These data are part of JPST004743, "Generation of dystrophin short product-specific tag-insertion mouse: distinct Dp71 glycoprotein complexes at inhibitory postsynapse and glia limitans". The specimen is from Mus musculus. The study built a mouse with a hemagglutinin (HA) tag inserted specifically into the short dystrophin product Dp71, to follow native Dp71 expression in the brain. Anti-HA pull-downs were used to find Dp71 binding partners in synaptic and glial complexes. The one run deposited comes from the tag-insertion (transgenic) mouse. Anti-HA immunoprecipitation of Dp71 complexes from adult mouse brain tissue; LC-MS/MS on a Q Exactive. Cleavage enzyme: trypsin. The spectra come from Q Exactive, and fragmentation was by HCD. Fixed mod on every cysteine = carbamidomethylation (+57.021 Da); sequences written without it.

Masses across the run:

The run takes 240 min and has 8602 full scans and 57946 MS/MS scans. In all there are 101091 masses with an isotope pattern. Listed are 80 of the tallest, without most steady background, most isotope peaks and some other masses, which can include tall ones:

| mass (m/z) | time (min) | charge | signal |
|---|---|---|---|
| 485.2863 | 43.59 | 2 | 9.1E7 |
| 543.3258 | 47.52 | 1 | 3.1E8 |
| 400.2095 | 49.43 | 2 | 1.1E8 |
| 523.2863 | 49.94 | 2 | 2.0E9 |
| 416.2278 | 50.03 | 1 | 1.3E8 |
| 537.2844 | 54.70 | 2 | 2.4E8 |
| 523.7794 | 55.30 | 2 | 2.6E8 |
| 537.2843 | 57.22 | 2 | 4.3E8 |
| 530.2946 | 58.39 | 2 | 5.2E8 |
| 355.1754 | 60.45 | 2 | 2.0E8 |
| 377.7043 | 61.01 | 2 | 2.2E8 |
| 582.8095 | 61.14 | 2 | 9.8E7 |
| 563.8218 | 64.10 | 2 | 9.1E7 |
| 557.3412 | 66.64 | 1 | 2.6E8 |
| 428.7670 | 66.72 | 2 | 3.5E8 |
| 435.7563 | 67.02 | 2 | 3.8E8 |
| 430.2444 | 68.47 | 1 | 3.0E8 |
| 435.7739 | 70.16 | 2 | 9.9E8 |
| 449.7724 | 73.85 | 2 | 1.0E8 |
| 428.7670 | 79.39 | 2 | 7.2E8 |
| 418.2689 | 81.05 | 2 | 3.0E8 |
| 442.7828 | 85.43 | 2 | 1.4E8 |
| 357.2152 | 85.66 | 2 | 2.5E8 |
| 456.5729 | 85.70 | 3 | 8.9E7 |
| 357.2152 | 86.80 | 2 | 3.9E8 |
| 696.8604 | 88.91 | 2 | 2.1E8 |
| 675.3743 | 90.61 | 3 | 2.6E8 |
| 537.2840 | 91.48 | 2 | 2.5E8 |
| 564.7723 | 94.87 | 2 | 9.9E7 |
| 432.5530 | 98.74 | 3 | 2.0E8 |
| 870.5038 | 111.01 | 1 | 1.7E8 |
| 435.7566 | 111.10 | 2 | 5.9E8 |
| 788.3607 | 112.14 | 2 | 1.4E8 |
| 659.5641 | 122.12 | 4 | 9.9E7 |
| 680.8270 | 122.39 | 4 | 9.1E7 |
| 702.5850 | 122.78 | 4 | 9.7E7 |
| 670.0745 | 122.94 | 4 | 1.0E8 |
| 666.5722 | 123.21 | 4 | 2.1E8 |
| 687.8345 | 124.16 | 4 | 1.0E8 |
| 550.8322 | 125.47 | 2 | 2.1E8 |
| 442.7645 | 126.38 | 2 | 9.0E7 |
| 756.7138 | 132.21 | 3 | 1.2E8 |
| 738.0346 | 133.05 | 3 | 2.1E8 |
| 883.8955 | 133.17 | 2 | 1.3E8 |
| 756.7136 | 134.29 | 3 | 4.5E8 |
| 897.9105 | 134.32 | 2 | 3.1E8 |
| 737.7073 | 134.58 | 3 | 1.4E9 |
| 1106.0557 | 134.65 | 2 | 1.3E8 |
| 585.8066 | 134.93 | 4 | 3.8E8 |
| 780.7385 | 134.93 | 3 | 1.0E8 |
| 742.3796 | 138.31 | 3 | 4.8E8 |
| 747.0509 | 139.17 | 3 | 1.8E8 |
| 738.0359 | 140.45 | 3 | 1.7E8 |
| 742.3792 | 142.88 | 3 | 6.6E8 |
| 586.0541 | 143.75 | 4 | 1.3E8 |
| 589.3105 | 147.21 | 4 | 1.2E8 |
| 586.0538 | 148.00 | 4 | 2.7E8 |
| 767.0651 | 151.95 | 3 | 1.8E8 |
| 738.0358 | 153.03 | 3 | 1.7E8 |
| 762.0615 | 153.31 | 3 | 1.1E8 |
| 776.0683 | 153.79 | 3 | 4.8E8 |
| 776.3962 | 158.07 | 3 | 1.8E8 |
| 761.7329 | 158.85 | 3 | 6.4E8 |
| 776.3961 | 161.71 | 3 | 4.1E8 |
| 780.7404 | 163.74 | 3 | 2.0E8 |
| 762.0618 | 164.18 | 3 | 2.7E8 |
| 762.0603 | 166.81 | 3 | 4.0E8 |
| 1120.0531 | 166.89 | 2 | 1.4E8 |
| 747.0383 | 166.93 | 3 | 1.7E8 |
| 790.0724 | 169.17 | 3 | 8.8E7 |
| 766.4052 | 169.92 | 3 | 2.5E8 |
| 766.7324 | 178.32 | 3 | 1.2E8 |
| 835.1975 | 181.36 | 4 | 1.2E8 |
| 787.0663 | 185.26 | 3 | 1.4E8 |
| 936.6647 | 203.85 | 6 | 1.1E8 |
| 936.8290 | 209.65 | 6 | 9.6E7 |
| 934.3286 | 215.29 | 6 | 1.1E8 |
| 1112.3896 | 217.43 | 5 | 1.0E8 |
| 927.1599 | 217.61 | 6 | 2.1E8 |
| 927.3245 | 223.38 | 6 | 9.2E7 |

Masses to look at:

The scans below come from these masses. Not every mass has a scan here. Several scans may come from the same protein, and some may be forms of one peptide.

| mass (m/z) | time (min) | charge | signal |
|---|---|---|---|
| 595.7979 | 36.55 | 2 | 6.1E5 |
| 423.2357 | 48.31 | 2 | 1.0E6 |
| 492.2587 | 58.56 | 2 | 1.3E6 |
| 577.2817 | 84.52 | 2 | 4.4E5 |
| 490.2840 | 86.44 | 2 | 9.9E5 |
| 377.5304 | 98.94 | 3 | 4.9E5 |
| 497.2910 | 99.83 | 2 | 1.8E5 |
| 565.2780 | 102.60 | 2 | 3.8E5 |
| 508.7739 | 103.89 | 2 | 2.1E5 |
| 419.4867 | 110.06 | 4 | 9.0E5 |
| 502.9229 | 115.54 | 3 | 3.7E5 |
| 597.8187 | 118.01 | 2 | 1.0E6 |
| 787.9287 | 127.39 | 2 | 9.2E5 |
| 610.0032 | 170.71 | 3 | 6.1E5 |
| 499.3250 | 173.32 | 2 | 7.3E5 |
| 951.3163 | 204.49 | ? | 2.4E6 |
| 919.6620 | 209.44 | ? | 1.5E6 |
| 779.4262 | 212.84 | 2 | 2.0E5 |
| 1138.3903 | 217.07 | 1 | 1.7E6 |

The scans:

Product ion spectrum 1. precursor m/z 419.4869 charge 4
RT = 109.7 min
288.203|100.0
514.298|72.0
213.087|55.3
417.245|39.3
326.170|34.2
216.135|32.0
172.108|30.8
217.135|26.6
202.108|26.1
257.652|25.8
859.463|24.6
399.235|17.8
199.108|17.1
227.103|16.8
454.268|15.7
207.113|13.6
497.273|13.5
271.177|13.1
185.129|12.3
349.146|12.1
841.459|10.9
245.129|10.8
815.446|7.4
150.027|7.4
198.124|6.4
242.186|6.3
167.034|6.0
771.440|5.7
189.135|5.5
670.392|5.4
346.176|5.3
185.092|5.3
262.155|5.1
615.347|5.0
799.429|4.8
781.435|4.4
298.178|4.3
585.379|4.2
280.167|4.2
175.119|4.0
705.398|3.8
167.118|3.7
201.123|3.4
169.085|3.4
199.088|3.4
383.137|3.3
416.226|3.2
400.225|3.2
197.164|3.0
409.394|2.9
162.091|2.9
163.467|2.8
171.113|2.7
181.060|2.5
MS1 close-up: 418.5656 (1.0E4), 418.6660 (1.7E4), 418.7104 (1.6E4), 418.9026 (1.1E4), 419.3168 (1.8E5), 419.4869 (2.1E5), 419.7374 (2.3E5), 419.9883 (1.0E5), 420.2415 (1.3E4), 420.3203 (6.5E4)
Peak annotations: no assignments
Top candidate: unassigned

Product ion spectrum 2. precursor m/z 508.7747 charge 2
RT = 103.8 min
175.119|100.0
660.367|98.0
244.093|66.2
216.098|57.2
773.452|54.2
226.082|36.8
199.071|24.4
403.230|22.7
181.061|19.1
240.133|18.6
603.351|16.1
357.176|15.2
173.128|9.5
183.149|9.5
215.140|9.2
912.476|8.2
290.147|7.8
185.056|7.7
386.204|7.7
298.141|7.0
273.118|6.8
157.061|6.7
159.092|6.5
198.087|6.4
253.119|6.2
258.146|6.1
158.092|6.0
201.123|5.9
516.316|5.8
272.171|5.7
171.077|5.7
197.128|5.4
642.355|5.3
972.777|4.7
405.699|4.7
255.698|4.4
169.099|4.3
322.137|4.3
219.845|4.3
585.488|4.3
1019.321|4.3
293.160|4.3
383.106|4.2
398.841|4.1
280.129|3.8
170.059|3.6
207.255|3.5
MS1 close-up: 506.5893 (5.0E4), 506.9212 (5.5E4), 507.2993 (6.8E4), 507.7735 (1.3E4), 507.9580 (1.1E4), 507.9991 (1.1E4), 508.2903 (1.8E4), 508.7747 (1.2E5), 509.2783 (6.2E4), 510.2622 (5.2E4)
Peak annotations: y1 (175.119), y2 (290.147), y3 (403.230), y4 (516.316), y5 (603.351), y6 (660.367), y7 (773.452), b2 (244.093), b3 (357.176), y1-NH3 (158.092), y2-NH3 (273.118), y3-NH3 (386.204), y6-H2O (642.355), b2-H2O (226.082), a2 (216.098), SI-CO internal (173.128), SI internal (201.123), LGS-H2O internal (240.133), LGS internal (258.146)
Top candidate: NELGSILDR
Match probability: 99%
Lower-ranked matches: -

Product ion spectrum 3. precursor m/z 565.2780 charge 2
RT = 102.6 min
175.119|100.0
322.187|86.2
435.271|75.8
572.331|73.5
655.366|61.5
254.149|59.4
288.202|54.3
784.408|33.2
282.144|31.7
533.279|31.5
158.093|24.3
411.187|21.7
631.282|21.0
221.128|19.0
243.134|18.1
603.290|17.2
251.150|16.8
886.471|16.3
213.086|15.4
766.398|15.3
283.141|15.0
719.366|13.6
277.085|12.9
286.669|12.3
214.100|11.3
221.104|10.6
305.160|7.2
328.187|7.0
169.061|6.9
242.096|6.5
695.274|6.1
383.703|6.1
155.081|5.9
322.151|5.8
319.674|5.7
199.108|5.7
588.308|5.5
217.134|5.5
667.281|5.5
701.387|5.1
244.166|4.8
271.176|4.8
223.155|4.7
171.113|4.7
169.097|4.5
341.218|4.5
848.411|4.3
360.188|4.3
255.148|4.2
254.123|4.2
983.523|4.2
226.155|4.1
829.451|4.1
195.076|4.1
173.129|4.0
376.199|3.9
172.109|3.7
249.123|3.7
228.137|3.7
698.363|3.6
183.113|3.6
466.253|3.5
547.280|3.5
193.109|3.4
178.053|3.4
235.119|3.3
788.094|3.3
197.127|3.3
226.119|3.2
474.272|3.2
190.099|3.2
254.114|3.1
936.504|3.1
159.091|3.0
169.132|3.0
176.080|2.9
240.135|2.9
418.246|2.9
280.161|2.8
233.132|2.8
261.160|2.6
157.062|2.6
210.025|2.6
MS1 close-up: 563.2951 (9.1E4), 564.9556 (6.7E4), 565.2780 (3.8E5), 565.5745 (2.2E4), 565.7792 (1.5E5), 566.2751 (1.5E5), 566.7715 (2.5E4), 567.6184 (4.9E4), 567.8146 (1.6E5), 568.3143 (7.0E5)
Peak annotations: y1 (175.119), y2 (322.187), y3 (435.271), y4 (572.331), y4(2+) (286.669), y5 (719.366), y5(2+) (360.188), y6 (848.411), b2 (169.061), b3 (282.144), b4 (411.187), y1-NH3 (158.093), y2-NH3 (305.160), y3-NH3 (418.246), y5-CH4SO (655.366), y5-CH4SO(2+) (328.187), y6-CH4SO (784.408), b6-CH4SO (631.282), a3 (254.149), p-CH4SO(2+) (533.279), GI internal (171.113), HL-CO internal (223.155), IE internal (243.134), HL internal (251.150), LF internal (261.160), EM[+15.9949] internal (277.085)
Top candidate: [-17.0265]-QGIEM[+15.9949]HLFR
Match probability: 99%
Lower-ranked matches: -
Apparently also in the isolation window: FPGQLNADLR, charge 2, m/z 565.80; its peaks: y2 (288.202), y5 (588.308), y7 (829.451), y8 (886.471), y9 (983.523)

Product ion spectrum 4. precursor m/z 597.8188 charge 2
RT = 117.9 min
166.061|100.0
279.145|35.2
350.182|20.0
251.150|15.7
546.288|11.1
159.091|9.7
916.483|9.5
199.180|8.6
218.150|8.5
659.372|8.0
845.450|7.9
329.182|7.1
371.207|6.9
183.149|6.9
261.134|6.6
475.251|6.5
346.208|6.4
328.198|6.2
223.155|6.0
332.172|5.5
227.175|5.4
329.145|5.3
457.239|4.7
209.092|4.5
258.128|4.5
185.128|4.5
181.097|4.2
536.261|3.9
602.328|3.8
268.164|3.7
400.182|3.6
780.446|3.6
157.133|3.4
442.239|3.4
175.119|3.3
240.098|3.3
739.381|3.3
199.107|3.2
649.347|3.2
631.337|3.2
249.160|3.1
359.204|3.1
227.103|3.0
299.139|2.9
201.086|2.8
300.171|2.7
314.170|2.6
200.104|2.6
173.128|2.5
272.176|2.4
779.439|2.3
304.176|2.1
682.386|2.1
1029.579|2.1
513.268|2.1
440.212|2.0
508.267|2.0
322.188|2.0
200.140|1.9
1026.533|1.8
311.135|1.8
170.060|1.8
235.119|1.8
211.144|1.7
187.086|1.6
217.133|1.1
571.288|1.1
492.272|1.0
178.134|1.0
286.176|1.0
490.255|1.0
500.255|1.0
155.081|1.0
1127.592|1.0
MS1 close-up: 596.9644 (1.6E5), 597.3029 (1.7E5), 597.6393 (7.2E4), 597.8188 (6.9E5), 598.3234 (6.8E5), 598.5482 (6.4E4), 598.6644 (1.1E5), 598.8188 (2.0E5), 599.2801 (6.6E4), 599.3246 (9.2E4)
Peak annotations: y2 (218.150), y3 (346.208), y4 (475.251), y5 (546.288), y6 (659.372), y7 (845.450), y8 (916.483), y9 (1029.579), b1 (166.061), b2 (279.145), b3 (350.182), b4 (536.261), b5 (649.347), y2-H2O (200.140), y3-H2O (328.198), y3-NH3 (329.182), y4-H2O (457.239), b2-H2O (261.134), b3-H2O (332.172), b5-H2O (631.337), a2 (251.150), a3 (322.188), a4 (508.267), IA-CO internal (157.133), IA internal (185.128), QA internal (200.104), AE internal (201.086), WL-CO internal (272.176), WL internal (300.171), AEQ-H2O internal (311.135), LAE internal (314.170), AEQ internal (329.145), IAW internal (371.207), AEQA internal (400.182), W immonium (159.091)
Top candidate: [+27.9949]-HIAWLAEQAK
Match probability: 90%
Lower-ranked matches: -

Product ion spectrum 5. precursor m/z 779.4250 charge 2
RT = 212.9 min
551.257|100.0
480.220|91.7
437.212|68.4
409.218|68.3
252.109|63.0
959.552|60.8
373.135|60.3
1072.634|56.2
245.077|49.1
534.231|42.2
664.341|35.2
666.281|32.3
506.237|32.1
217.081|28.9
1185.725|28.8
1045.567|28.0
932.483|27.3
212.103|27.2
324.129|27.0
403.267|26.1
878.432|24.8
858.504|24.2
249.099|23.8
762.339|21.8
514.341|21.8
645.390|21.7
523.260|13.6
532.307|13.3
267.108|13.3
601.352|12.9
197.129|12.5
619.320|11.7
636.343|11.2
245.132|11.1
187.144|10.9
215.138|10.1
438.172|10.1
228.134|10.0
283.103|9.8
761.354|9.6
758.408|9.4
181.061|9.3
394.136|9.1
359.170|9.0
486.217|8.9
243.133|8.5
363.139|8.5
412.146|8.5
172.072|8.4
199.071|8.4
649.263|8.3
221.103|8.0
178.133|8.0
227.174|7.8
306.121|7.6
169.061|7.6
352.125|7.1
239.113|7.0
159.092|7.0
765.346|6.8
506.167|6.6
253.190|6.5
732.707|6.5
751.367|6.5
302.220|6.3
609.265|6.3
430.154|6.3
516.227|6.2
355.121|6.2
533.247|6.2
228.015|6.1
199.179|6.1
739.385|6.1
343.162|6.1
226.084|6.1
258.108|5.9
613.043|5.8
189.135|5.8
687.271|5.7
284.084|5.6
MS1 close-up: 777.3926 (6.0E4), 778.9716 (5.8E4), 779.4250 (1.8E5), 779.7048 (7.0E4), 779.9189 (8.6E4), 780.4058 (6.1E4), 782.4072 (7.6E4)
Peak annotations: y1 (189.135), y2 (302.220), y3 (403.267), y4 (532.307), y5 (645.390), y7 (858.504), y8 (959.552), y9 (1072.634), y10 (1185.725), b2 (245.077), b3 (373.135), b4 (486.217), b3-H2O (355.121), a2 (217.081)
Top candidate: DEQLLTNVLETLR[+14.0157]
Match probability: 90%
Lower-ranked matches: -

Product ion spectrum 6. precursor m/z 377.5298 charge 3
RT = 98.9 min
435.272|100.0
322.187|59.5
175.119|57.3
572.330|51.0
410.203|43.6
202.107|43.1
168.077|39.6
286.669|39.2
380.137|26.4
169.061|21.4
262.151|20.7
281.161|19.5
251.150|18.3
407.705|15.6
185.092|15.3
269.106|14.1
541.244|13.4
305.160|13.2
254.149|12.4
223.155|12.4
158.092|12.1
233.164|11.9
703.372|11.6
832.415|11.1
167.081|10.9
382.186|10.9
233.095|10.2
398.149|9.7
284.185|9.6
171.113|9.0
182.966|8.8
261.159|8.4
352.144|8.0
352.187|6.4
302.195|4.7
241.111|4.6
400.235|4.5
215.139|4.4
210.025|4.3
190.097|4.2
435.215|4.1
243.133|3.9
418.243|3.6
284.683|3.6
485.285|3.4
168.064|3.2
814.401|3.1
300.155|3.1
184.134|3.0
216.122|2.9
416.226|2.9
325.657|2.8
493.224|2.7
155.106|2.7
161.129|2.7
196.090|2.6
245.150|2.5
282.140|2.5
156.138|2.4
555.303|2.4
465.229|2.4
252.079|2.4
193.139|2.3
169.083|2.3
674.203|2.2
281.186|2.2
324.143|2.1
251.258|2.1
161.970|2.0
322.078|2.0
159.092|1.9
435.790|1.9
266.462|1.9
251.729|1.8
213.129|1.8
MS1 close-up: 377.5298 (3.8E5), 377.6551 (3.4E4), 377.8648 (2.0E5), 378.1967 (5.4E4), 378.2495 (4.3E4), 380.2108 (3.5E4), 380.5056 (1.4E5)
Compared with scan 3, this peptide measures about 1.03 Da heavier. Shared peaks include that scan's y1, y2, y3, y4 and y4(2+).
Peak annotations: y1 (175.119), y2 (322.187), y3 (435.272), y4 (572.330), y4(2+) (286.669), y5 (703.372), y5(2+) (352.187), y6 (832.415), y2-NH3 (305.160), y3-NH3 (418.243), y4-NH3 (555.303), y6-H2O (814.401), y6-H2O(2+) (407.705), b2-H2O (168.077), b2-NH3 (169.061), b3-H2O (281.161), b4-H2O (410.203), b5-H2O (541.244), a2 (158.092), GI internal (171.113), IE-CO internal (215.139), HL-CO internal (223.155), LF-CO internal (233.164), MH-CO internal (241.111), IE internal (243.133), HL internal (251.150), LF internal (261.159), MH internal (269.106), GIE internal (300.155), EMH-H2O internal (380.137), EMH internal (398.149)
Top candidate: QGIEMHLFR
Match probability: 99%
Lower-ranked matches: -

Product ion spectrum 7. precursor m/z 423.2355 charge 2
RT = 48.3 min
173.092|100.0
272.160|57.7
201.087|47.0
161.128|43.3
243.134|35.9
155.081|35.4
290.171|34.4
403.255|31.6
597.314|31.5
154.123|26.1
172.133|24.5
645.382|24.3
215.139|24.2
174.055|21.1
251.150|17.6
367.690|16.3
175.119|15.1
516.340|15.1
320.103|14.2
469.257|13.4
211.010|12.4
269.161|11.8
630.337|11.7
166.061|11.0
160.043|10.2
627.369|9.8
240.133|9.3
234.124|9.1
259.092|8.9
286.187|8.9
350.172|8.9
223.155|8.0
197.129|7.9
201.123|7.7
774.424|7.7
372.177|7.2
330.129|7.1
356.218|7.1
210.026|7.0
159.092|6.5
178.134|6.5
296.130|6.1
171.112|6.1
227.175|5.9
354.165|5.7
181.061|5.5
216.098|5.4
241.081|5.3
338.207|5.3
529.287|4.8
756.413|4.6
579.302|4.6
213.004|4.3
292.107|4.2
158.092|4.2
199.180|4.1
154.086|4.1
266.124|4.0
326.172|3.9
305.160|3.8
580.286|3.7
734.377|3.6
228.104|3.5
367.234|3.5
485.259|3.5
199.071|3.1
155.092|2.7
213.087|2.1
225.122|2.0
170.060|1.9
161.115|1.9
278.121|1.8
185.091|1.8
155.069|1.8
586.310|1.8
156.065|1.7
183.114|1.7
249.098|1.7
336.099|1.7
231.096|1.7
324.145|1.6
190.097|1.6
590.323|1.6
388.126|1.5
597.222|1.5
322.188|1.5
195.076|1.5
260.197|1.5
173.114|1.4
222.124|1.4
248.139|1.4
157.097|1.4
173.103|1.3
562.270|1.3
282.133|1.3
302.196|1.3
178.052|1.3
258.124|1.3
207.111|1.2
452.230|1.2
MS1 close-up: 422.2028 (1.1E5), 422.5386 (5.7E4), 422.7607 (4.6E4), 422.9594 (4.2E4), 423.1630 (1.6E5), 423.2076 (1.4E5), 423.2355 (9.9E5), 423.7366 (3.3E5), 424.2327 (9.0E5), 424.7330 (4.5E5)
Peak annotations: y1 (161.128), y2 (290.171), y3 (403.255), y4 (516.340), y5 (645.382), y6 (774.424), b2 (201.087), b3 (330.129), y2-H2O (272.160), y5-H2O (627.369), y6-H2O (756.413), a2 (173.092), EIL-H2O internal (338.207), EEI-H2O internal (354.165), EIL internal (356.218), EEI internal (372.177), EEIL internal (485.259)
Top candidate: AEEILEK[+14.0157]
Match probability: 65%
Lower-ranked matches: AEEILE[+14.0157]K (prob. 25%)
Localization is not certain.

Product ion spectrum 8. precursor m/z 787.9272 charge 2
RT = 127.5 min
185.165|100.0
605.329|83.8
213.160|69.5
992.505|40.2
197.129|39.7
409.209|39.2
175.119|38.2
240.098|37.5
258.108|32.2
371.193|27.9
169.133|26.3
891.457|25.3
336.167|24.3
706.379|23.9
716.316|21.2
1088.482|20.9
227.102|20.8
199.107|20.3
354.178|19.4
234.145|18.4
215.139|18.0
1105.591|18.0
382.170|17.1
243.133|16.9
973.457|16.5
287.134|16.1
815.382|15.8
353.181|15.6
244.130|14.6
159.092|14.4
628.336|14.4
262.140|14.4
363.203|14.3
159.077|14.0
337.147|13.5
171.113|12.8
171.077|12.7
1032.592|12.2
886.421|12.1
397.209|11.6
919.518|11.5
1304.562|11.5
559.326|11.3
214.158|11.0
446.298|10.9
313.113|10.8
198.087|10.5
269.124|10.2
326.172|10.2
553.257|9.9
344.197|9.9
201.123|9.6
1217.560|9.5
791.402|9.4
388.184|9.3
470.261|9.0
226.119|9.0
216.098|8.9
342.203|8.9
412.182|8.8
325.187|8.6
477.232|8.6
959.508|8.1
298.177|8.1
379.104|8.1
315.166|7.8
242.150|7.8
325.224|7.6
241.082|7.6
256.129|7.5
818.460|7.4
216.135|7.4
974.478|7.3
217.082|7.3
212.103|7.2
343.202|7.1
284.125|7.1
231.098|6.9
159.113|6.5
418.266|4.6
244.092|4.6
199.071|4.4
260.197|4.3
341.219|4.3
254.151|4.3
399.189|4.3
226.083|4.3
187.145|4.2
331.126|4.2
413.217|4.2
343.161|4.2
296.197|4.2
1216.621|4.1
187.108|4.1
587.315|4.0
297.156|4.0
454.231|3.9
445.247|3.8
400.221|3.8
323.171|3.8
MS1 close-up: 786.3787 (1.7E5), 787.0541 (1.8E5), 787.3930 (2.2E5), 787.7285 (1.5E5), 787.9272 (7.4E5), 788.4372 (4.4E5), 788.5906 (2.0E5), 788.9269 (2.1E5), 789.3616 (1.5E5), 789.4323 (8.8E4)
Peak annotations: y2 (262.140), y3 (409.209), y5 (605.329), y6 (706.379), y8 (891.457), y9 (992.505), y10 (1105.591), b2 (213.160), b3 (342.203), b4 (470.261), y2-H2O (244.130), y5-H2O (587.315), y11-NH3 (1216.621), a2 (185.165), TGQ-H2O internal (269.124), TGQ internal (287.134), TPV internal (298.177), PVF internal (344.197), LEQ-H2O internal (353.181), LEQ internal (371.193), TGQT internal (388.184), QLTG internal (400.221), TPVF internal (445.247)
Top candidate: VLEQLTGQTPVFS[+27.9949]K
Match probability: 85%
Lower-ranked matches: something unlisted (prob. 15%)

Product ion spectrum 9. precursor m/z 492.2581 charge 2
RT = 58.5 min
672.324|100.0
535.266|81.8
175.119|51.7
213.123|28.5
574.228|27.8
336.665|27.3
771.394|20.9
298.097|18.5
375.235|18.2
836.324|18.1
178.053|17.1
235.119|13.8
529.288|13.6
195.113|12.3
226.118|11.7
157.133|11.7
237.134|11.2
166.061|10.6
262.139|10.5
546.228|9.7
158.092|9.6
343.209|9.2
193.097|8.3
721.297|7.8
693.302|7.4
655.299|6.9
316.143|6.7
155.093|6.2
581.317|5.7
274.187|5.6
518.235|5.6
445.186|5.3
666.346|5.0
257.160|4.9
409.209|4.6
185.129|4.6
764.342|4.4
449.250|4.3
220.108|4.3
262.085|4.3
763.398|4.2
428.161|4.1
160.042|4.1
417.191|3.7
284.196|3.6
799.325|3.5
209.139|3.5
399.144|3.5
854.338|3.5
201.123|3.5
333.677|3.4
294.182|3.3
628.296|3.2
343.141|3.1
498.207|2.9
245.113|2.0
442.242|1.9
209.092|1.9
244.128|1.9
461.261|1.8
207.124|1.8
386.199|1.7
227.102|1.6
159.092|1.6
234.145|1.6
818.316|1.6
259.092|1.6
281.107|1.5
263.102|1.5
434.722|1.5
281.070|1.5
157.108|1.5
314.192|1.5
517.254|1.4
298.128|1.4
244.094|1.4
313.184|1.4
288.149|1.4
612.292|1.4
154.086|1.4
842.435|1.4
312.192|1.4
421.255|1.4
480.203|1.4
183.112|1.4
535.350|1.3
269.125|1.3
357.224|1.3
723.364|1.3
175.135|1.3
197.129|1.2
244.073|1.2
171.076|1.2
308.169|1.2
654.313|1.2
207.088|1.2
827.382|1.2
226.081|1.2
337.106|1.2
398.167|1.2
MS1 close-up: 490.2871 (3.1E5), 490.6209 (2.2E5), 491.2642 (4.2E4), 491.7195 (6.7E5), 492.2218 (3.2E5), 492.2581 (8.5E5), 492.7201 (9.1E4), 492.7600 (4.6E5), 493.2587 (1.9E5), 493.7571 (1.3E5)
Peak annotations: y1 (175.119), y2 (274.187), y3 (375.235), y4 (535.266), y5 (672.324), y5(2+) (336.665), y6 (771.394), y6(2+) (386.199), y7 (842.435), b2 (213.123), b3 (312.192), b4 (449.250), y1-H2O (157.108), y1-NH3 (158.092), y2-NH3 (257.160), y3-H2O (357.224), y4-H2O (517.254), y4-NH3 (518.235), y5-H2O (654.313), y5-NH3 (655.299), b2-H2O (195.113), b3-H2O (294.182), a2 (185.129), a3 (284.196), a4 (421.255), TV-H2O internal (183.112), TV internal (201.123), VH-CO internal (209.139), VH internal (237.134), CT-H2O internal (244.073), CT internal (262.085), HC internal (298.097), AVH internal (308.169), HCT internal (399.144)
Top candidate: [+27.9949]-IAVHCTVR
Match probability: 90%
Lower-ranked matches: -

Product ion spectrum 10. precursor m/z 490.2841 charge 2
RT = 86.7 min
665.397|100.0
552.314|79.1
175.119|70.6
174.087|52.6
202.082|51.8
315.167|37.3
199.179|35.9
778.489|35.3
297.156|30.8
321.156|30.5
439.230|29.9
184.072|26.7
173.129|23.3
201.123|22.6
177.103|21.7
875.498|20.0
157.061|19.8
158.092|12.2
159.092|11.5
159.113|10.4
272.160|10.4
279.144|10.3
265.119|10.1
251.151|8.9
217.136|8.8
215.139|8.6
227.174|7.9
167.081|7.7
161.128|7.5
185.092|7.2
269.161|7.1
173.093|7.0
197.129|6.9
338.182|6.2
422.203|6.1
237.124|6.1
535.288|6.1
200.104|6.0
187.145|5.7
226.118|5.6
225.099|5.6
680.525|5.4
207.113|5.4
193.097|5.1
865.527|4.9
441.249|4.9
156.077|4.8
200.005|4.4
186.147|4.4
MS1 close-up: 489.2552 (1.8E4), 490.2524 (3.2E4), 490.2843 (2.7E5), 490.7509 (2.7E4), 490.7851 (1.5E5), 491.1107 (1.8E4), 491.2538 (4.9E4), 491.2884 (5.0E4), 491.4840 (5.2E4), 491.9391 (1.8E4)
Peak annotations: y1 (175.119), y2 (338.182), y3 (439.230), y4 (552.314), y5 (665.397), y6 (778.489), b2 (202.082), b3 (315.167), y1-NH3 (158.092), y2-NH3 (321.156), y3-NH3 (422.203), y4-NH3 (535.288), b2-H2O (184.072), b3-H2O (297.156), a2 (174.087), SI-CO internal (173.129), LT-CO internal (187.145), LT-H2O internal (197.129), II-CO internal (199.179), SI internal (201.123), LT internal (215.139), II internal (227.174), TY-CO internal (237.124), TY internal (265.119)
Top candidate: NSIILTYR
Match probability: 99%
Lower-ranked matches: -

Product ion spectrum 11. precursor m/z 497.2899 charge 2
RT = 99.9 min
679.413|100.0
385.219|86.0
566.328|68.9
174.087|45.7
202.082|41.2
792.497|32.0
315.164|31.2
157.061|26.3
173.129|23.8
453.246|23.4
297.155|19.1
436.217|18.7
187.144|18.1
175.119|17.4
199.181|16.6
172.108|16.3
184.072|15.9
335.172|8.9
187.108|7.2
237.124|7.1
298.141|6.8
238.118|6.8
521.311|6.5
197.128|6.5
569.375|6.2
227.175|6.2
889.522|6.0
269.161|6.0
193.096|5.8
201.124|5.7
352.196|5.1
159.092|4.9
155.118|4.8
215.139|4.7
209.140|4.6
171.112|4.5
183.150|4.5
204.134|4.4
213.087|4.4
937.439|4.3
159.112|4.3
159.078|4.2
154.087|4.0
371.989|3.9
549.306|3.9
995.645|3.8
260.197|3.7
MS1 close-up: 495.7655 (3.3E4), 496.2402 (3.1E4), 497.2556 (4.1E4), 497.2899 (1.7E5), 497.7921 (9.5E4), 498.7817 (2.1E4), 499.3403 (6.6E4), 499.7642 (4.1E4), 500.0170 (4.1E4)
Relative to scan 10, the neutral mass is about 14.01 Da heavier. The peaks in common include that scan's b2 and b3. Moved by the same mass: that scan's y2 to 352.196, y3 to 453.246, y4 to 566.328, y5 to 679.413, y6 to 792.497.
Peak annotations: y2 (352.196), y3 (453.246), y4 (566.328), y5 (679.413), y6 (792.497), b2 (202.082), b3 (315.164), y1-NH3 (172.108), y2-NH3 (335.172), y3-NH3 (436.217), y4-NH3 (549.306), b2-H2O (184.072), b3-H2O (297.155), b3-NH3 (298.141), a2 (174.087), SI-CO internal (173.129), LT-CO internal (187.144), LT-H2O internal (197.128), II-CO internal (199.181), SI internal (201.124), LT internal (215.139), II internal (227.175)
Top candidate: NSIILTYR[+14.0157]
Match probability: 75%
Lower-ranked matches: something unlisted (prob. 25%)

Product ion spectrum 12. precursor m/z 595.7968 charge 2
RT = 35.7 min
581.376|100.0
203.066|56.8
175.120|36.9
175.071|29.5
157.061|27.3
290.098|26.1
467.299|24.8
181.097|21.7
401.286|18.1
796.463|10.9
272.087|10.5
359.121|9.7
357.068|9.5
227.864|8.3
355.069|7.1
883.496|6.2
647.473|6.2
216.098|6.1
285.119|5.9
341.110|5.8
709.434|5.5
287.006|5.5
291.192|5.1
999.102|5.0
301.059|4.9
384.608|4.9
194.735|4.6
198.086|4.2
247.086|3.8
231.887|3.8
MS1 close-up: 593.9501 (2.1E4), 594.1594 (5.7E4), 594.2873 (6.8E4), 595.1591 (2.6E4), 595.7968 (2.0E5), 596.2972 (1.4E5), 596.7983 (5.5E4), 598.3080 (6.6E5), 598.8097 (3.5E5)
Peak annotations: no assignments
Top candidate: unassigned

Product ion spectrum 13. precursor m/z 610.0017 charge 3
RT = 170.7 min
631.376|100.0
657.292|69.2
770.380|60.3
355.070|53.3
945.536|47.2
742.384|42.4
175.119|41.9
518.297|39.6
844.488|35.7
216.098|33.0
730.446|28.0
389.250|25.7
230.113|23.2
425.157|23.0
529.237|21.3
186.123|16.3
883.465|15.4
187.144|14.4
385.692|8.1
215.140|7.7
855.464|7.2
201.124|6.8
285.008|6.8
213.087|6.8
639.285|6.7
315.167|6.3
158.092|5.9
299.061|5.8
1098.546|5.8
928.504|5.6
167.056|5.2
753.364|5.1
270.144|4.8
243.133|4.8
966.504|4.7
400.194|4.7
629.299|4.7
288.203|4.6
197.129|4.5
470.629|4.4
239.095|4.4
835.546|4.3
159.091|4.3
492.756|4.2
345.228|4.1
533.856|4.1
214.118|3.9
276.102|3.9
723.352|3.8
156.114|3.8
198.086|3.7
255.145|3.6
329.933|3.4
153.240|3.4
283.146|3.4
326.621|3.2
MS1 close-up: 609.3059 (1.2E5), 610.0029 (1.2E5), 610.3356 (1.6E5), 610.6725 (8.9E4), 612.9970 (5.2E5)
Peak annotations: y1 (175.119), y2 (288.203), y3 (389.250), y4 (518.297), y5 (631.376), y6 (730.446), y7 (844.488), y8 (945.536), b3 (400.194), b4 (529.237), b5 (657.292), b6 (770.380), b6(2+) (385.692), b7 (883.465), b8(2+) (492.756), b9 (1098.546), y1-NH3 (158.092), y3-H2O(2+) (186.123), y8-NH3 (928.504), b5-H2O (639.285), b8-H2O (966.504), a5 (629.299), a6 (742.384), a7 (855.464), LT-CO internal (187.144), LT-H2O internal (197.129), TN-H2O internal (198.086), NV internal (214.118), LT internal (215.140), TN internal (216.098), LE internal (243.133), TNV internal (315.167)
Top candidate: QRDEQLLTNVLETLR
Match probability: 99%
Lower-ranked matches: -

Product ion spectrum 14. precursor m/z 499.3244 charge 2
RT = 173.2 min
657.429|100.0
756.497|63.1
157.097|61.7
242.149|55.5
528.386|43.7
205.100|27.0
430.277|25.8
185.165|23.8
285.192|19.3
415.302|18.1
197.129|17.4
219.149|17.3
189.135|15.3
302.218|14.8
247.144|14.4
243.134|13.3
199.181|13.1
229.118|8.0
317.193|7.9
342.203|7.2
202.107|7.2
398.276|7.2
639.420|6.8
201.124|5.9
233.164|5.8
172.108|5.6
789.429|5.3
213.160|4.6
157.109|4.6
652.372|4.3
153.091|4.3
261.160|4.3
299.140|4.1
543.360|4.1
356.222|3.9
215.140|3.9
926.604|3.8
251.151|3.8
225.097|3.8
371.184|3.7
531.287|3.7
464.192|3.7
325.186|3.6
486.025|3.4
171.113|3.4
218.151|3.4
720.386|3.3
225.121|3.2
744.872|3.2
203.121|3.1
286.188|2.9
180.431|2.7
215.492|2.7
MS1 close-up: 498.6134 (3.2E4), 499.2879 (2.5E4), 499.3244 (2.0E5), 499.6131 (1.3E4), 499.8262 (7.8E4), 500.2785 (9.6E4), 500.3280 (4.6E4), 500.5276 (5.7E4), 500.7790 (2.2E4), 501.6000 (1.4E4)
Peak annotations: y1 (189.135), y2 (302.218), y3 (415.302), y4 (528.386), y5 (657.429), y6 (756.497), y8 (926.604), b3 (242.149), y1-NH3 (172.108), y2-NH3 (285.192), y3-NH3 (398.276), y5-H2O (639.420), GL internal (171.113), LV-CO internal (185.165), VE-CO internal (201.124), LV internal (213.160), EL-CO internal (215.140), EL-H2O internal (225.121), VE internal (229.118), EL internal (243.134), LVE internal (342.203)
Top candidate: AGLVELLLR[+14.0157]
Match probability: 90%
Lower-ranked matches: -

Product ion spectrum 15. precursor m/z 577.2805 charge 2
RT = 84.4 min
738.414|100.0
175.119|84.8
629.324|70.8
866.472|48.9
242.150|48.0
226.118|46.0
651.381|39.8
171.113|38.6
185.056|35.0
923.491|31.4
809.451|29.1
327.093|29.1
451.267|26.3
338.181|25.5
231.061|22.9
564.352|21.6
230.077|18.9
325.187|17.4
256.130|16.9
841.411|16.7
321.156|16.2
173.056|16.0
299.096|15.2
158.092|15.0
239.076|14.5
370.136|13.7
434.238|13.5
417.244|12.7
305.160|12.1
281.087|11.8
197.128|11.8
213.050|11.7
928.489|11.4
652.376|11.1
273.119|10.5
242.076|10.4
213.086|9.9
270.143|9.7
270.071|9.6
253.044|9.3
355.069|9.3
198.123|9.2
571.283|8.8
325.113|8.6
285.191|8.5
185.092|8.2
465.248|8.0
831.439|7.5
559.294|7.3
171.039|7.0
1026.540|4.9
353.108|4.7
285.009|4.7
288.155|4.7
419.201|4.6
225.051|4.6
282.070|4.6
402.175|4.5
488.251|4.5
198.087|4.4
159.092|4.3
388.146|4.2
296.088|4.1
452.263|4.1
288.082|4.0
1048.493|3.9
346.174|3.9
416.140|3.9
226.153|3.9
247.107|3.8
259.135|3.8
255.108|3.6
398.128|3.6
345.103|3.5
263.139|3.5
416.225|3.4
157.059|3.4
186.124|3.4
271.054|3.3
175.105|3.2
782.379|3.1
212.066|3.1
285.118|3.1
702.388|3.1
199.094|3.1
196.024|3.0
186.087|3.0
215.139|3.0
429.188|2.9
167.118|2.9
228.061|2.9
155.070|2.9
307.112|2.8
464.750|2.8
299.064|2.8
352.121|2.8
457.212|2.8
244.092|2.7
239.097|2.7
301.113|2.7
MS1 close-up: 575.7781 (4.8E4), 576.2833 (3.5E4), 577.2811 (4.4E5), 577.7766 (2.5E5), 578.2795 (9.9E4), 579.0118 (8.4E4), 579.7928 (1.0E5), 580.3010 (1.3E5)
Peak annotations: y1 (175.119), y2 (338.181), y3 (451.267), y4 (564.352), y5 (651.381), y6 (738.414), y7 (809.451), y8 (866.472), y9 (923.491), b2 (231.061), b3 (288.082), b4 (345.103), b5 (416.140), y1-NH3 (158.092), y2-NH3 (321.156), y3-NH3 (434.238), b2-H2O (213.050), b3-H2O (270.071), b3-NH3 (271.054), b4-H2O (327.093), b5-H2O (398.128), a5 (388.146), N[+0.9840]G internal (173.056), GGA internal (186.087), N[+0.9840]GG internal (230.077), SSI-H2O internal (270.143), GGAS internal (273.119), SSI internal (288.155), N[+0.9840]GGA internal (301.113)
Top candidate: DN[+0.9840]GGASSILYR
Match probability: 98%
Lower-ranked matches: -

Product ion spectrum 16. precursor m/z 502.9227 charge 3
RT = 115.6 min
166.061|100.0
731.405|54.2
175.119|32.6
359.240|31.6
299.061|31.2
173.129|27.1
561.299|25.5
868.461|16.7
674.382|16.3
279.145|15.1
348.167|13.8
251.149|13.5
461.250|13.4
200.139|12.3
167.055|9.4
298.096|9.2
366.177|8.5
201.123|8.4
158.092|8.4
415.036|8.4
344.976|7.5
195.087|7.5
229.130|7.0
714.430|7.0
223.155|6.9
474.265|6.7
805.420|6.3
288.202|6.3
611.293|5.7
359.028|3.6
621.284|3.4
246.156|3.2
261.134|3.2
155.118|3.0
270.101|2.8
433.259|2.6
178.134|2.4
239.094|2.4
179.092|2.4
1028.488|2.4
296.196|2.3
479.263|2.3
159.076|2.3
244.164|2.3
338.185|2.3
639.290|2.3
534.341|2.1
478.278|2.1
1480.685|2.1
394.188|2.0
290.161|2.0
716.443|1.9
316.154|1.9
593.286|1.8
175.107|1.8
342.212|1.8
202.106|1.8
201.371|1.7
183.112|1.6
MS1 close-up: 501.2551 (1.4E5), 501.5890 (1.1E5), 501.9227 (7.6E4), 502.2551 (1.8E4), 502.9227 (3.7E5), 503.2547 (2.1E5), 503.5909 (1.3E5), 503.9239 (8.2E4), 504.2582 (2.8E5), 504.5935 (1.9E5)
Peak annotations: y1 (175.119), y2 (246.156), y3 (359.240), y4 (474.265), y5 (561.299), y6 (674.382), y7 (731.405), y8 (868.461), y9 (1028.488), b1 (166.061), b2 (279.145), b3 (366.177), b4 (479.263), b5 (639.290), y1-NH3 (158.092), y2-NH3 (229.130), y3-NH3 (342.212), b2-H2O (261.134), b3-H2O (348.167), b4-H2O (461.250), b5-H2O (621.284), a2 (251.149), a3 (338.185), a5 (611.293), LS-CO internal (173.129), LS-H2O internal (183.112), HG internal (195.087), LS internal (201.123), CH-CO internal (270.101), CH internal (298.096)
Top candidate: [+27.9949]-HLSLCHGLSDLAR
Match probability: 90%
Lower-ranked matches: -

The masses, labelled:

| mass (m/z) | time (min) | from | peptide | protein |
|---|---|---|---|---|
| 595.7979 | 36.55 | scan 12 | unassigned | - |
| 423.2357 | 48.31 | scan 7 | AEEILEK[+14.0157] (site uncertain) | Rpl11 |
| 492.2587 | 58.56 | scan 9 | [+27.9949]-IAVHCTVR | Rpl11 |
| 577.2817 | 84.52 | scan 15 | DN[+0.9840]GGASSILYR | Sntb2 |
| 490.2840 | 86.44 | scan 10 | NSIILTYR | Cpsf2 |
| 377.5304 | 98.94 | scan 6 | QGIEMHLFR | Sntb2 |
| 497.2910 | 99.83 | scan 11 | NSIILTYR[+14.0157] (uncertain) | Cpsf2, if the peptide is right |
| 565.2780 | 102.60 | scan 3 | [-17.0265]-QGIEM[+15.9949]HLFR | Sntb2 |
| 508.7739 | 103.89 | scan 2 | NELGSILDR | Ankrd29 |
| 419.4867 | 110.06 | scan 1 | unassigned | - |
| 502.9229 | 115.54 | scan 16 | [+27.9949]-HLSLCHGLSDLAR | Cpsf2 |
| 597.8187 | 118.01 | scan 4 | [+27.9949]-HIAWLAEQAK | Sntb2 |
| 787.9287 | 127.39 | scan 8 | VLEQLTGQTPVFS[+27.9949]K | Rpl11 |
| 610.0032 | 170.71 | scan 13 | QRDEQLLTNVLETLR | Cpsf2 |
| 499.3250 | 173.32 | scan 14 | AGLVELLLR[+14.0157] | Sntb2 |
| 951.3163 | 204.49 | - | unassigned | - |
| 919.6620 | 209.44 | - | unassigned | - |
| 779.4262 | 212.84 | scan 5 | DEQLLTNVLETLR[+14.0157] | Cpsf2 |
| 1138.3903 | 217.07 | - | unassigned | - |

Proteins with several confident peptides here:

- Scans 3, 4, 6, 14 and 15: 4 peptides of Beta-2-syntrophin (Sntb2, Q61235). These scans cover residues 10-18, 308-317, 390-398 and 452-462 of its 520 residues.
- Scans 5, 10, 13 and 16: 4 peptides of Cleavage and polyadenylation specificity factor subunit 2 (Cpsf2, O35218). These scans cover residues 214-228, 307-319 and 351-358 of its 782 residues. Scan 11 may belong here too.
- Scans 7, 8 and 9: 3 peptides of Large ribosomal subunit protein uL5 (Rpl11, Q9CXW4). These scans cover residues 39-52, 68-75 and 79-85 of its 178 residues.